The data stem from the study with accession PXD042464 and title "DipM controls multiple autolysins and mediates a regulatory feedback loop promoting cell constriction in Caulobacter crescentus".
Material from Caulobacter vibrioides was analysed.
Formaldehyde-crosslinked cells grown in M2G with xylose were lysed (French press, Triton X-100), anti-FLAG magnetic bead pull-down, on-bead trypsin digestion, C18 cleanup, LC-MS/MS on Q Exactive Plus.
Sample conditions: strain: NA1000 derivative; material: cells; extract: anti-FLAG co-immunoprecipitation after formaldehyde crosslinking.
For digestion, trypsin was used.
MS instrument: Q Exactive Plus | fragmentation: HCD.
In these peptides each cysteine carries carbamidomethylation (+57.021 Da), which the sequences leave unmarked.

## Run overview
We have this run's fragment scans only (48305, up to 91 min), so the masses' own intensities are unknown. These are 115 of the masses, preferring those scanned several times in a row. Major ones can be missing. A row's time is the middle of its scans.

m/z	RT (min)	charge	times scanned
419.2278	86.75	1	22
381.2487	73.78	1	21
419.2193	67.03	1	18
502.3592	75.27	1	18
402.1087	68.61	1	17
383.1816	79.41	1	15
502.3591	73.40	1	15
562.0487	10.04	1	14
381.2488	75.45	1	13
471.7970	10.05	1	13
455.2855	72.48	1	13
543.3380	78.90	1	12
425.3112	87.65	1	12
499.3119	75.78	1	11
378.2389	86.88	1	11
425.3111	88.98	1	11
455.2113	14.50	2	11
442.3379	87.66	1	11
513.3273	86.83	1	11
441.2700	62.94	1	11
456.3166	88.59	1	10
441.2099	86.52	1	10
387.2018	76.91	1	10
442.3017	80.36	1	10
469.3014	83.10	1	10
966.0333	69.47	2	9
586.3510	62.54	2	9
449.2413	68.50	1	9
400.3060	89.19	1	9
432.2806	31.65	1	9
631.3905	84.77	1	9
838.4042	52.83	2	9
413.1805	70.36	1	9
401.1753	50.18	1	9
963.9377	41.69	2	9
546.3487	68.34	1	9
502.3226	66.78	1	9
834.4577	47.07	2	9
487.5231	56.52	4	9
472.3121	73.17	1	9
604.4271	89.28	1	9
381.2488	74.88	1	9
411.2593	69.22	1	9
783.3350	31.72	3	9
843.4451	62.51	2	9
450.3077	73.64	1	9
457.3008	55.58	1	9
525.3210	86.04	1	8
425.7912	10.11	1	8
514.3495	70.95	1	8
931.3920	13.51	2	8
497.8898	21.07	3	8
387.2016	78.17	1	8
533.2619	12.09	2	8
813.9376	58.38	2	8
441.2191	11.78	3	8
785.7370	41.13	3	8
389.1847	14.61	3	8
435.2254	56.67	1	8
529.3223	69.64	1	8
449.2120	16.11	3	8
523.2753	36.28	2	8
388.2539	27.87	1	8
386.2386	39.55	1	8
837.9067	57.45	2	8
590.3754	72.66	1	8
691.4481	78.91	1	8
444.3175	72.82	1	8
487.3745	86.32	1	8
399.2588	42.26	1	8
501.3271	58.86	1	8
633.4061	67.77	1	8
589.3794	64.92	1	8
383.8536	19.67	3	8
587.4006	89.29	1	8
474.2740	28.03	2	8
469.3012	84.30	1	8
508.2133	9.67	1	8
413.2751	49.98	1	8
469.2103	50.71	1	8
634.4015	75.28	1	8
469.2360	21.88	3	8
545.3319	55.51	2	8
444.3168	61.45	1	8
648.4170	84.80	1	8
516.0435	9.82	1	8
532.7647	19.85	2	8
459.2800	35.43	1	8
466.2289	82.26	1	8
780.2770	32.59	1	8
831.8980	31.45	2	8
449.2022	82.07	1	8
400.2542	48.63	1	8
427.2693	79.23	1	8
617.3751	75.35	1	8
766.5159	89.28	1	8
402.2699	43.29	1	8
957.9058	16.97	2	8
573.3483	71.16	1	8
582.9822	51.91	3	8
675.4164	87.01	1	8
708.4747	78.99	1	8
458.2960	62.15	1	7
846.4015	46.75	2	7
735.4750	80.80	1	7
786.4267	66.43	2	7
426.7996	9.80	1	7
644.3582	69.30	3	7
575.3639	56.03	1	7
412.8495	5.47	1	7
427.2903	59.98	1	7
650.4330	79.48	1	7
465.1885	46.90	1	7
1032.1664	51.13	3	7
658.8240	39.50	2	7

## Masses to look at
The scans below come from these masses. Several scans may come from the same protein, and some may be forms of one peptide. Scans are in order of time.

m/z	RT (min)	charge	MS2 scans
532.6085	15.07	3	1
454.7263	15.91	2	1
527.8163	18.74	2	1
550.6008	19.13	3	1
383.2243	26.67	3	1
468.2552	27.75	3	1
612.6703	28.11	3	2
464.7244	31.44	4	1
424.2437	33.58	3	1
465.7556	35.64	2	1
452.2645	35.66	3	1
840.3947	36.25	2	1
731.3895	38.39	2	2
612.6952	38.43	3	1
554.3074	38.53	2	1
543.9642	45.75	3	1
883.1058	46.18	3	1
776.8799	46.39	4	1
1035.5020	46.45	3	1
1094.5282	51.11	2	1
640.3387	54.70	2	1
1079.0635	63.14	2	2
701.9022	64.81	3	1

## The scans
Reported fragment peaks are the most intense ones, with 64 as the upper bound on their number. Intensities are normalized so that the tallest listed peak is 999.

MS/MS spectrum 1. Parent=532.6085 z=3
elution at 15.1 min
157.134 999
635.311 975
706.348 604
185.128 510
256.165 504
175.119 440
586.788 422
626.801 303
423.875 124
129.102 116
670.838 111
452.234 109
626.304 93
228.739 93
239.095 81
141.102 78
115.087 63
What it could be: {"AIAAPPGDATRPTSDR": 0.90}
Marked peaks:
* 157.134 = a2
* 175.119 = y1
* 185.128 = b2
* 256.165 = b3
* 452.234 = y8^2+
* 586.788 = y11^2+
* 626.304 = y12-18^2+
* 626.801 = y12-17^2+
* 635.311 = y12^2+
* 706.348 = y14^2+

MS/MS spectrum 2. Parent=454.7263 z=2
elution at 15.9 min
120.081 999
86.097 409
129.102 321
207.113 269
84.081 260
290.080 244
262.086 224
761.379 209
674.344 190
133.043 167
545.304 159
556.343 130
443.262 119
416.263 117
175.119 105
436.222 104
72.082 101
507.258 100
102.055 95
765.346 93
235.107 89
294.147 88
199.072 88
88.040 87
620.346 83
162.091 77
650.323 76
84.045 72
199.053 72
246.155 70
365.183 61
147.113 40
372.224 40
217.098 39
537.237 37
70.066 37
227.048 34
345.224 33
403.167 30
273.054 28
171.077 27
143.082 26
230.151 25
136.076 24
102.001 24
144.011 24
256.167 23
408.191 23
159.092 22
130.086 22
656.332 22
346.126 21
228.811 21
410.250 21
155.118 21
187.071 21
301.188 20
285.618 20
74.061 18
What it could be: {"FSEEAVAR": 0.99}
Marked peaks:
* 72.082 = imm V
* 84.045 = imm E-18
* 102.055 = imm E
* 120.081 = imm F
* 175.119 = y1
* 207.113 = a2
* 217.098 = b2-18
* 235.107 = b2
* 246.155 = y2
* 345.224 = y3
* 346.126 = internal-SEE
* 416.263 = y4
* 545.304 = y5
* 656.332 = y6-18
* 674.344 = y6
* 761.379 = y7
Further peaks fit a co-eluting peptide: CELAAAM(+15.99)K, charge 2, m/z 455.21; its peaks: y1 147.113, b2 290.080, y2 294.147, y3 365.183, b3 403.167, y4 436.222, y5 507.258, y6 620.346

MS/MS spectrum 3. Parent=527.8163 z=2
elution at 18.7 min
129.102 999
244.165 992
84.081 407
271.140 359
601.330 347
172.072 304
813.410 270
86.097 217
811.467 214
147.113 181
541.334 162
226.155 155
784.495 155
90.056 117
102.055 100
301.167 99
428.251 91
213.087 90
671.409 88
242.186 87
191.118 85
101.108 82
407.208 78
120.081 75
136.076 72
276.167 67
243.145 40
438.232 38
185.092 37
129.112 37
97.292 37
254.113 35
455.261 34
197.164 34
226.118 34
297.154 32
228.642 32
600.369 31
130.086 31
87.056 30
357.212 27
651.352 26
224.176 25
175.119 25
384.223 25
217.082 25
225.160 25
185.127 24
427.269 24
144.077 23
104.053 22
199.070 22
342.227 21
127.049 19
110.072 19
What it could be: {"NGVIAIKDPK": 0.99}
Marked peaks:
* 84.081 = imm K-17
* 86.097 = imm L/I
* 87.056 = a1
* 101.108 = imm K
* 129.102 = y1-18
* 130.086 = y1-17
* 144.077 = a2
* 147.113 = y1
* 172.072 = b2
* 185.092 = internal-DP-28
* 185.127 = internal-IA
* 213.087 = internal-DP
* 226.155 = y2-18
* 242.186 = internal-IK
* 243.145 = a3
* 244.165 = y2
* 254.113 = b3-17
* 271.140 = b3
* 357.212 = internal-IKD
* 384.223 = b4
* 427.269 = a5
* 428.251 = internal-AIKD
* 438.232 = b5-17
* 455.261 = b5
* 600.369 = y5
* 671.409 = y6
* 784.495 = y7
* 811.467 = b8

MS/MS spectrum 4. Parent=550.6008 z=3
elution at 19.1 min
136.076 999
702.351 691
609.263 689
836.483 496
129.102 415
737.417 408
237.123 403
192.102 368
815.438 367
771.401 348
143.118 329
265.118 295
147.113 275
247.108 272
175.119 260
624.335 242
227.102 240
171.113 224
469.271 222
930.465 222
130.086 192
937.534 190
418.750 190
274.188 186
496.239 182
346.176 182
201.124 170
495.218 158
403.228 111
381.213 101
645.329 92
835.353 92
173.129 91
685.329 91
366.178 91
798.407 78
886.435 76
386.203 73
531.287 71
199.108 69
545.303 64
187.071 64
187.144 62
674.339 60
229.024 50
What it could be: {"DIHENPELGNQEVR": 0.99}
Marked peaks:
* 175.119 = y1
* 201.124 = a2
* 274.188 = y2
* 366.178 = b3
* 386.203 = y3-17
* 403.228 = y3
* 495.218 = b4
* 531.287 = y4
* 609.263 = b5
* 645.329 = y5
* 685.329 = y6-17
* 702.351 = y6
* 798.407 = y7-17
* 815.438 = y7
* 835.353 = b7
Further peaks fit a co-eluting peptide: YTVLKDAYK, charge 2, m/z 550.80; its peaks: y1 147.113, b2 265.118, y3 381.213, y4 496.239, y5 624.335, y6 737.417, y7 836.483, y8 937.534

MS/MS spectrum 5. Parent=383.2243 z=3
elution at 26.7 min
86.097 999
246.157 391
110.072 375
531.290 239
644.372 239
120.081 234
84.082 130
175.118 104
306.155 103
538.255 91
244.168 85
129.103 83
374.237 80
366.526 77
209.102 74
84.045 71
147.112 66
What it could be: {"VPAHVLGLDAR": 0.90}
Marked peaks:
* 86.097 = imm L/I
* 110.072 = imm H
* 175.118 = y1
* 209.102 = internal-AH
* 246.157 = y2
* 306.155 = internal-PAH
* 531.290 = y5
* 644.372 = y6

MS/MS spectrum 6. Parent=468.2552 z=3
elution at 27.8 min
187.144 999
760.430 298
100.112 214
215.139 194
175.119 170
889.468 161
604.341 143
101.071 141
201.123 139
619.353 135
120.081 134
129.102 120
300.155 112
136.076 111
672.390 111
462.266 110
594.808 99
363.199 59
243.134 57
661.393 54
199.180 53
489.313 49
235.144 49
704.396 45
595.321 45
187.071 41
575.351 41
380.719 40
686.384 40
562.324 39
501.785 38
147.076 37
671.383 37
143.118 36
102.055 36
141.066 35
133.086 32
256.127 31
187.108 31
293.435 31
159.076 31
What it could be: {"TIADLEGVDSVKR": 0.99}
Marked peaks:
* 102.055 = imm E
* 159.076 = internal-AD-28
* 175.119 = y1
* 187.071 = internal-AD
* 187.108 = internal-SV
* 187.144 = a2
* 215.139 = b2
* 243.134 = internal-LE
* 300.155 = internal-IAD
* 380.719 = y7^2+
* 489.313 = y4
* 501.785 = y9^2+
* 594.808 = y11^2+
* 604.341 = y5
* 686.384 = y6-17
* 760.430 = y7
* 889.468 = y8

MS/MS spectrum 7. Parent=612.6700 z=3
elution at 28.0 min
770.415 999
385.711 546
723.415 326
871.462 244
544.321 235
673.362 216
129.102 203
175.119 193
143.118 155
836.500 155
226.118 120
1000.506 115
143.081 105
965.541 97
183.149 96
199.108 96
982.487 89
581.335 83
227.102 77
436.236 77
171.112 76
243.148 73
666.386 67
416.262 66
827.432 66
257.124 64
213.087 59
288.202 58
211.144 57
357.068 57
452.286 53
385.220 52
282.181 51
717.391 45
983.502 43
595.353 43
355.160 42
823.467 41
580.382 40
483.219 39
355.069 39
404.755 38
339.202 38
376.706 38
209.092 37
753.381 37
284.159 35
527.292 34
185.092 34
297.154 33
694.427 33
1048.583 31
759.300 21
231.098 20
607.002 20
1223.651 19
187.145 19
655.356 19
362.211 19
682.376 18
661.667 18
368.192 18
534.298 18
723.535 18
What it could be: {"AANKPIAGLETPEQQIR": 0.99}
Marked peaks:
* 143.081 = b2
* 143.118 = internal-GL-28
* 171.112 = internal-GL
* 175.119 = y1
* 183.149 = internal-PI-28
* 199.108 = internal-TP
* 209.092 = internal-PE-18
* 211.144 = internal-PI
* 213.087 = internal-ET-18
* 227.102 = internal-PE
* 231.098 = internal-ET
* 257.124 = b3
* 282.181 = internal-PIA
* 288.202 = y2
* 339.202 = internal-PIAG
* 355.160 = internal-PEQ
* 362.211 = b8^2+
* 368.192 = b4-17
* 376.706 = y6-18^2+
* 385.220 = b4
* 385.711 = y6^2+
* 416.262 = y3
* 436.236 = y7^2+
* 452.286 = internal-PIAGL
* 483.219 = internal-PEQQ
* 527.292 = y4-17
* 544.321 = y4
* 595.353 = b6
* 655.356 = y5-18
* 666.386 = b7
* 673.362 = y5
* 717.391 = y13-18^2+
* 723.415 = b8
* 753.381 = y6-17
* 770.415 = y6
* 836.500 = b9
* 871.462 = y7
* 965.541 = b10
* 982.487 = y8-18
* 1000.506 = y8
* 1048.583 = b11-18

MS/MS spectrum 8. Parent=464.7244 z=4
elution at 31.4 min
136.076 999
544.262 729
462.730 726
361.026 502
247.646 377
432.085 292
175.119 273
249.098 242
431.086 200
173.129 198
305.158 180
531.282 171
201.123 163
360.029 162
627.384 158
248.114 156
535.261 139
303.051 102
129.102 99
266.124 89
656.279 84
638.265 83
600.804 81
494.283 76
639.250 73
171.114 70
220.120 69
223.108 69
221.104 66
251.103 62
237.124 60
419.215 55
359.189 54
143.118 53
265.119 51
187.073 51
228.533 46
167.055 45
What it could be: {"QHFGGEIYSLDDYRR": 0.99}
Marked peaks:
* 136.076 = imm Y
* 173.129 = internal-SL-28
* 175.119 = y1
* 187.073 = internal-GE
* 201.123 = internal-SL
* 223.108 = internal-YS-28
* 247.646 = y3^2+
* 248.114 = b2-18
* 249.098 = b2-17
* 251.103 = internal-YS
* 266.124 = b2
* 305.158 = y4^2+
* 419.215 = y6^2+
* 462.730 = y7^2+
* 494.283 = y3
* 535.261 = y8-18^2+
* 544.262 = y8^2+
* 600.804 = y9^2+
* 638.265 = b6-18
* 639.250 = b6-17
* 656.279 = b6

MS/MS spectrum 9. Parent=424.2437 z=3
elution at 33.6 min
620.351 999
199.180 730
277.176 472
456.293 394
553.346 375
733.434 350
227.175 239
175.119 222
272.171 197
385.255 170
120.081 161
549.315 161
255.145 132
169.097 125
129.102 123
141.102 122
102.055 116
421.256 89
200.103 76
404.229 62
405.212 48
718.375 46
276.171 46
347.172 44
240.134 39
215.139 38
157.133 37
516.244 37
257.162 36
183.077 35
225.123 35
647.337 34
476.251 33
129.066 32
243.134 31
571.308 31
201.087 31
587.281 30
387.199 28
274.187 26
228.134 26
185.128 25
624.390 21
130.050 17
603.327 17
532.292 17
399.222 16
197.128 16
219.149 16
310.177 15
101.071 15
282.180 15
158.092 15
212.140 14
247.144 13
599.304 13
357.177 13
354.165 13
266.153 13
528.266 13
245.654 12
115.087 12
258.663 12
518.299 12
What it could be: {"FKELEAPALPR": 0.99}
Marked peaks:
* 102.055 = imm E
* 120.081 = imm F
* 158.092 = y1-17
* 175.119 = y1
* 240.134 = internal-APA
* 255.145 = y2-17
* 272.171 = y2
* 276.171 = b2
* 277.176 = y5^2+
* 282.180 = internal-PAL
* 385.255 = y3
* 387.199 = b3-18
* 405.212 = b3
* 456.293 = y4
* 518.299 = b4
* 553.346 = y5
* 647.337 = b5
* 718.375 = b6

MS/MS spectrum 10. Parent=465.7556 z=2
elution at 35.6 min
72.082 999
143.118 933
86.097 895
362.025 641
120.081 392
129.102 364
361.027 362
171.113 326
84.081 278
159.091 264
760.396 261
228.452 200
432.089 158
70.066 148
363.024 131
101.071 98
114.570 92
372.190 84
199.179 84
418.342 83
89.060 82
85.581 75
What it could be: unknown

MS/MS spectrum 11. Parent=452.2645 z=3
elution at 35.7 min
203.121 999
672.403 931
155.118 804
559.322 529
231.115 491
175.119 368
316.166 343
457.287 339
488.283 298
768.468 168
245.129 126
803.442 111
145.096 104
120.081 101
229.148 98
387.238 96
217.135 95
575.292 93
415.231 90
What it could be: no peptide assigned

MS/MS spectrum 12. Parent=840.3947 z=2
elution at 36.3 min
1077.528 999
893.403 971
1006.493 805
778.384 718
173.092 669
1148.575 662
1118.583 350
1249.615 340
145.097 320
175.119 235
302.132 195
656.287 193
What it could be: {"TAEETAAIDQAFQER": 0.99}
Marked peaks:
* 145.097 = a2
* 173.092 = b2
* 175.119 = y1
* 302.132 = b3
* 656.287 = b7-18
* 778.384 = y6
* 893.403 = y7
* 1006.493 = y8
* 1077.528 = y9
* 1148.575 = y10
* 1249.615 = y11

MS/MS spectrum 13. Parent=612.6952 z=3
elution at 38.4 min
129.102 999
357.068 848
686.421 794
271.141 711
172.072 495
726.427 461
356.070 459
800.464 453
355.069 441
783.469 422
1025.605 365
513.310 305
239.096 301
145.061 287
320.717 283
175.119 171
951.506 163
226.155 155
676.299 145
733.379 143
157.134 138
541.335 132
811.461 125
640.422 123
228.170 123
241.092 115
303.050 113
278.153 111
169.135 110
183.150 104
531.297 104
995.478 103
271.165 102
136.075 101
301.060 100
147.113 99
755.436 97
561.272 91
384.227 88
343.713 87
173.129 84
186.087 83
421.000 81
Relative to scan 3, this peptide measures about 781.45 Da heavier. Recurring here: that scan's b2, b3, b4 and b8. Shifted by that mass: scan 3's y2 to 1025.605 (y9 here).
What it could be: {"NGVIAIKDPKNPLTSLR": 0.90}
Marked peaks:
* 172.072 = b2
* 175.119 = y1
* 271.141 = b3
* 343.713 = y6^2+
* 384.227 = b4
* 513.310 = y9^2+
* 686.421 = y6
* 783.469 = y14^2+
* 800.464 = y7
* 811.461 = b8
* 1025.605 = y9

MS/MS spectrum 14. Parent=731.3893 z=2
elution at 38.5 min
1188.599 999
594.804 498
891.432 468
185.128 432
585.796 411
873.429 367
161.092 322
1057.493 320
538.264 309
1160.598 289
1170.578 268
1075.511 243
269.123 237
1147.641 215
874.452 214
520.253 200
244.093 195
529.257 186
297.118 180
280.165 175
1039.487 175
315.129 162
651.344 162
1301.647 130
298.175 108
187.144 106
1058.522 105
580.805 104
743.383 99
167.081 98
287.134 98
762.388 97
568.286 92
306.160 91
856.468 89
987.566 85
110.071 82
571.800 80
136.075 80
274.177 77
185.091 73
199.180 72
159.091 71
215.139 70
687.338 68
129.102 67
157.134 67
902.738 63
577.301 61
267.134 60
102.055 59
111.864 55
What it could be: not identified

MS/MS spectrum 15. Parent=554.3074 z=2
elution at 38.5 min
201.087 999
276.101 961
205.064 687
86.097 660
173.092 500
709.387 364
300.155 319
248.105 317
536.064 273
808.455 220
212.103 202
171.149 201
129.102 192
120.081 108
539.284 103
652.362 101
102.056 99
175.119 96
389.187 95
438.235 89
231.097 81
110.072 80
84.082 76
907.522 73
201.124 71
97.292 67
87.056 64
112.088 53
What it could be: {"AEVVGLTSFGK": 0.99}
Marked peaks:
* 84.082 = imm K-17
* 86.097 = imm L/I
* 102.056 = imm E
* 120.081 = imm F
* 129.102 = y1-18
* 173.092 = a2
* 201.087 = b2
* 300.155 = b3
* 438.235 = y4
* 539.284 = y5
* 652.362 = y6
* 709.387 = y7
* 808.455 = y8
* 907.522 = y9

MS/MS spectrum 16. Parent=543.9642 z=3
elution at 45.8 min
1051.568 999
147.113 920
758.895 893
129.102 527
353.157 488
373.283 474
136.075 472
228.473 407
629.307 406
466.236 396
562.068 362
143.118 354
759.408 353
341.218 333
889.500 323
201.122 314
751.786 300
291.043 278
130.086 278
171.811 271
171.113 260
What it could be: {"IGASHLYNCLQLLK": 0.90}
Marked peaks:
* 129.102 = y1-18
* 130.086 = y1-17
* 136.075 = imm Y
* 143.118 = a2
* 147.113 = y1
* 171.113 = b2
* 353.157 = internal-GASH
* 373.283 = y3
* 466.236 = b5
* 629.307 = b11^2+
* 758.895 = y13^2+
* 1051.568 = y8

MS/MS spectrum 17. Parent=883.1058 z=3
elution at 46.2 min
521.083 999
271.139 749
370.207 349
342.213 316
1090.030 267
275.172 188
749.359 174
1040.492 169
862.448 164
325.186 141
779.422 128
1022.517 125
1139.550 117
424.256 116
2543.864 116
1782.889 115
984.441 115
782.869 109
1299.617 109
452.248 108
What it could be: {"VGNVVVLTGDEHQNYAGDLYLDGAK": 0.90}
Marked peaks:
* 271.139 = b3
* 275.172 = y3
* 342.213 = a4
* 370.207 = b4
* 452.248 = b5-17
* 779.422 = y7
* 782.869 = y14^2+
* 1022.517 = y10
* 1040.492 = y19^2+
* 1090.030 = y20^2+
* 1139.550 = y21^2+
* 1299.617 = y12

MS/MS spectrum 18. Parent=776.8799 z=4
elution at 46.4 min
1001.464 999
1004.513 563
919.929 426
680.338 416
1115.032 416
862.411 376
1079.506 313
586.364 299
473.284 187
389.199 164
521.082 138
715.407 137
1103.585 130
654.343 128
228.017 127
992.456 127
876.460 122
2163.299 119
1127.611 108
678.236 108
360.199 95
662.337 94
What it could be: {"AALHAESPVAGVYDTAEDRDSAYEILQGR": 0.90}
Marked peaks:
* 360.199 = y3
* 389.199 = b8^2+
* 473.284 = y4
* 586.364 = y5
* 654.343 = y11^2+
* 680.338 = b7
* 715.407 = y6
* 862.411 = y15^2+
* 876.460 = b9
* 919.929 = y16^2+
* 992.456 = y17-18^2+
* 1001.464 = y17^2+
* 1004.513 = b11
* 1079.506 = y19^2+
* 1103.585 = b12
* 1115.032 = y20^2+

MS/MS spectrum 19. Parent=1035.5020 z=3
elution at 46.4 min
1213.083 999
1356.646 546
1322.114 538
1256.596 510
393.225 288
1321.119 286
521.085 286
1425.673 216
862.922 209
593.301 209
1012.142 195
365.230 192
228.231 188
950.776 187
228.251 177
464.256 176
What it could be: {"AALHAESPVAGVYDTAEDRDSAYEILQGR": 0.60}
Marked peaks:
* 365.230 = a4
* 393.225 = b4
* 464.256 = b5
* 593.301 = b6
* 1213.083 = y22^2+
* 1256.596 = y23^2+
* 1321.119 = y24^2+
* 1356.646 = y25^2+

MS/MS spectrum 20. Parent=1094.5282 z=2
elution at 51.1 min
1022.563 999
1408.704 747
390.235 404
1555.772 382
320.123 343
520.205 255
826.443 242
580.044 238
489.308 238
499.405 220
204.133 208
What it could be: {"FGDAELFDAEAPVEHAVSVGK": 0.90}
Marked peaks:
* 204.133 = y2
* 320.123 = b3
* 390.235 = y4
* 489.308 = y5
* 520.205 = b5
* 826.443 = y8
* 1022.563 = y10
* 1408.704 = y14
* 1555.772 = y15

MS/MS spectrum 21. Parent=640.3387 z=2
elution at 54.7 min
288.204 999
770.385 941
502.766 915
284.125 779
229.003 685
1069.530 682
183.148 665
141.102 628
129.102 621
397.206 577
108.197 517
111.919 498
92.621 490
What it could be: {"LPADLGFYDLR": 0.90}
Marked peaks:
* 183.148 = a2
* 284.125 = internal-PAD
* 288.204 = y2
* 397.206 = b4
* 770.385 = y6
* 1069.530 = y9

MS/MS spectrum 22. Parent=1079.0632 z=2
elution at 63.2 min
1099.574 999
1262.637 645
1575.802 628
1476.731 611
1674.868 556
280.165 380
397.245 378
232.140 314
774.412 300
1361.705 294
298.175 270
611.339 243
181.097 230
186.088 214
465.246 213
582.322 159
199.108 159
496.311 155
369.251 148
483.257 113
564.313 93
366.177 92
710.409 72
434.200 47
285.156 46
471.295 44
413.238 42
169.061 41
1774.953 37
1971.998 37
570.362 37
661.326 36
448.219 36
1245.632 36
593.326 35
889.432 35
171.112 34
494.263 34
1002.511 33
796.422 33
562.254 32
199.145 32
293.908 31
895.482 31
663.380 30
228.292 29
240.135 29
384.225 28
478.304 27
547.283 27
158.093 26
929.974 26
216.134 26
What it could be: {"GQPTVVVDVYPIDLVQSDGR": 0.99}
Marked peaks:
* 158.093 = a2
* 169.061 = b2-17
* 171.112 = internal-PT-28
* 181.097 = internal-PT-18
* 186.088 = b2
* 199.108 = internal-PT
* 199.145 = internal-VV
* 232.140 = y2
* 280.165 = internal-PTV-18
* 298.175 = internal-PTV
* 366.177 = b4-18
* 397.245 = internal-PTVV
* 413.238 = internal-VVVD
* 434.200 = y4
* 465.246 = b5-18
* 483.257 = b5
* 496.311 = internal-PTVVV
* 562.254 = y5
* 564.313 = b6-18
* 582.322 = b6
* 611.339 = internal-PTVVVD
* 661.326 = y6
* 663.380 = b7-18
* 774.412 = y7
* 796.422 = b8
* 889.432 = y8
* 895.482 = b9
* 1002.511 = y9
* 1099.574 = y10
* 1262.637 = y11
* 1361.705 = y12
* 1476.731 = y13
* 1575.802 = y14
* 1674.868 = y15

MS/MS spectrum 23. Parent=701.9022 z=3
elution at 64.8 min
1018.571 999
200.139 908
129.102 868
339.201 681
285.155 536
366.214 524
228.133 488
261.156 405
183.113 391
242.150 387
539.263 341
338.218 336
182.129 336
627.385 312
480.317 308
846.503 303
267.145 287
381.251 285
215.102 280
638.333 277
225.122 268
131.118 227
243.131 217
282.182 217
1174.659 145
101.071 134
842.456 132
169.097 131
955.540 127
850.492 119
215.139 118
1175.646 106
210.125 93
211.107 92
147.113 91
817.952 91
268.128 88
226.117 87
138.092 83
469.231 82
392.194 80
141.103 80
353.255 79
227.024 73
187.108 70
What it could be: unassigned
Several fragments fit a peptide of similar m/z: QVGVPALVVFMNK, charge 2, m/z 701.40; its peaks: y1 147.113, b2 228.133, y2 261.156, b3 285.155, y3 392.194, y4 539.263, y5 638.333, y9 1018.571, y11 1174.659

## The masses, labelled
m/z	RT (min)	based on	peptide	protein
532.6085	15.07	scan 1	AIAAPPGDATRPTSDR	Methyltransferase (A0A0H3C429)
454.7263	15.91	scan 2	FSEEAVAR	Glycosyltransferase (A0A0H3C5G9)
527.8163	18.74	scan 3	NGVIAIKDPK	Lipoprotein (A0A0H3CD03)
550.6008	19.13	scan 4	DIHENPELGNQEVR	N-acyl-L-amino acid amidohydrolase (A0A0H3C9C6)
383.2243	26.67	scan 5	VPAHVLGLDAR	PDZ domain family protein (A0A0H3C2W3)
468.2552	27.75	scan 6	TIADLEGVDSVKR	chlI
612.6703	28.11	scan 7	AANKPIAGLETPEQQIR	TraB superfamily protein (A0A0H3CA42)
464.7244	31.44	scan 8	QHFGGEIYSLDDYRR	Alkaline phosphatase (A0A0H3C7W8)
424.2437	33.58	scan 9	FKELEAPALPR	Lipoprotein (A0A0H3CD03)
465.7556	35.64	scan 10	unassigned	-
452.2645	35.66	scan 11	unassigned	-
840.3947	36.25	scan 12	TAEETAAIDQAFQER	tipN
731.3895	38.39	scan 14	unassigned	-
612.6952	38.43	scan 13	NGVIAIKDPKNPLTSLR	Lipoprotein (A0A0H3CD03)
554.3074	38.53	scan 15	AEVVGLTSFGK	Carboxy-terminal processing protease (A0A0H3CF90)
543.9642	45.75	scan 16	IGASHLYNCLQLLK	Glycosyltransferase (A0A0H3C5G9)
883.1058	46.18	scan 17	VGNVVVLTGDEHQNYAGDLYLDGAK	Alkaline phosphatase (A0A0H3C7W8)
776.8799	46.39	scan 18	AALHAESPVAGVYDTAEDRDSAYEILQGR	HerA helicase-related ATPase (A0A0H3C2P9)
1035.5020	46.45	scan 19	AALHAESPVAGVYDTAEDRDSAYEILQGR (uncertain)	HerA helicase-related ATPase (A0A0H3C2P9), if the peptide is right
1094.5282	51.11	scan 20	FGDAELFDAEAPVEHAVSVGK	DUF2849 domain-containing protein (A0A0H3C8U1)
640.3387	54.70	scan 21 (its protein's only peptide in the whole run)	LPADLGFYDLR	Glycosyltransferase family 99 protein WbsX (A0A0H3C4C1) (rests on one peptide)
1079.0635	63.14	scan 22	GQPTVVVDVYPIDLVQSDGR	DUF2849 domain-containing protein (A0A0H3C8U1)
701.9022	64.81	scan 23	unassigned	-

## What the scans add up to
- Scans 2 and 16: 2 peptides of Glycosyltransferase (CCNA_00466, A0A0H3C5G9). These scans cover residues 391-412 of its 414 residues.
- Scans 3, 9 and 13: 3 peptides of Lipoprotein (CCNA_02747, A0A0H3CD03). These scans cover residues 153-169 and 180-190 of its 270 residues.
- Scans 8 and 17: 2 peptides of Alkaline phosphatase (CCNA_01636, A0A0H3C7W8). These scans cover residues 212-226 and 412-436 of its 528 residues.
- Scans 20 and 22: 2 peptides of DUF2849 domain-containing protein (CCNA_01176, A0A0H3C8U1). These scans cover residues 26-66 of its 119 residues.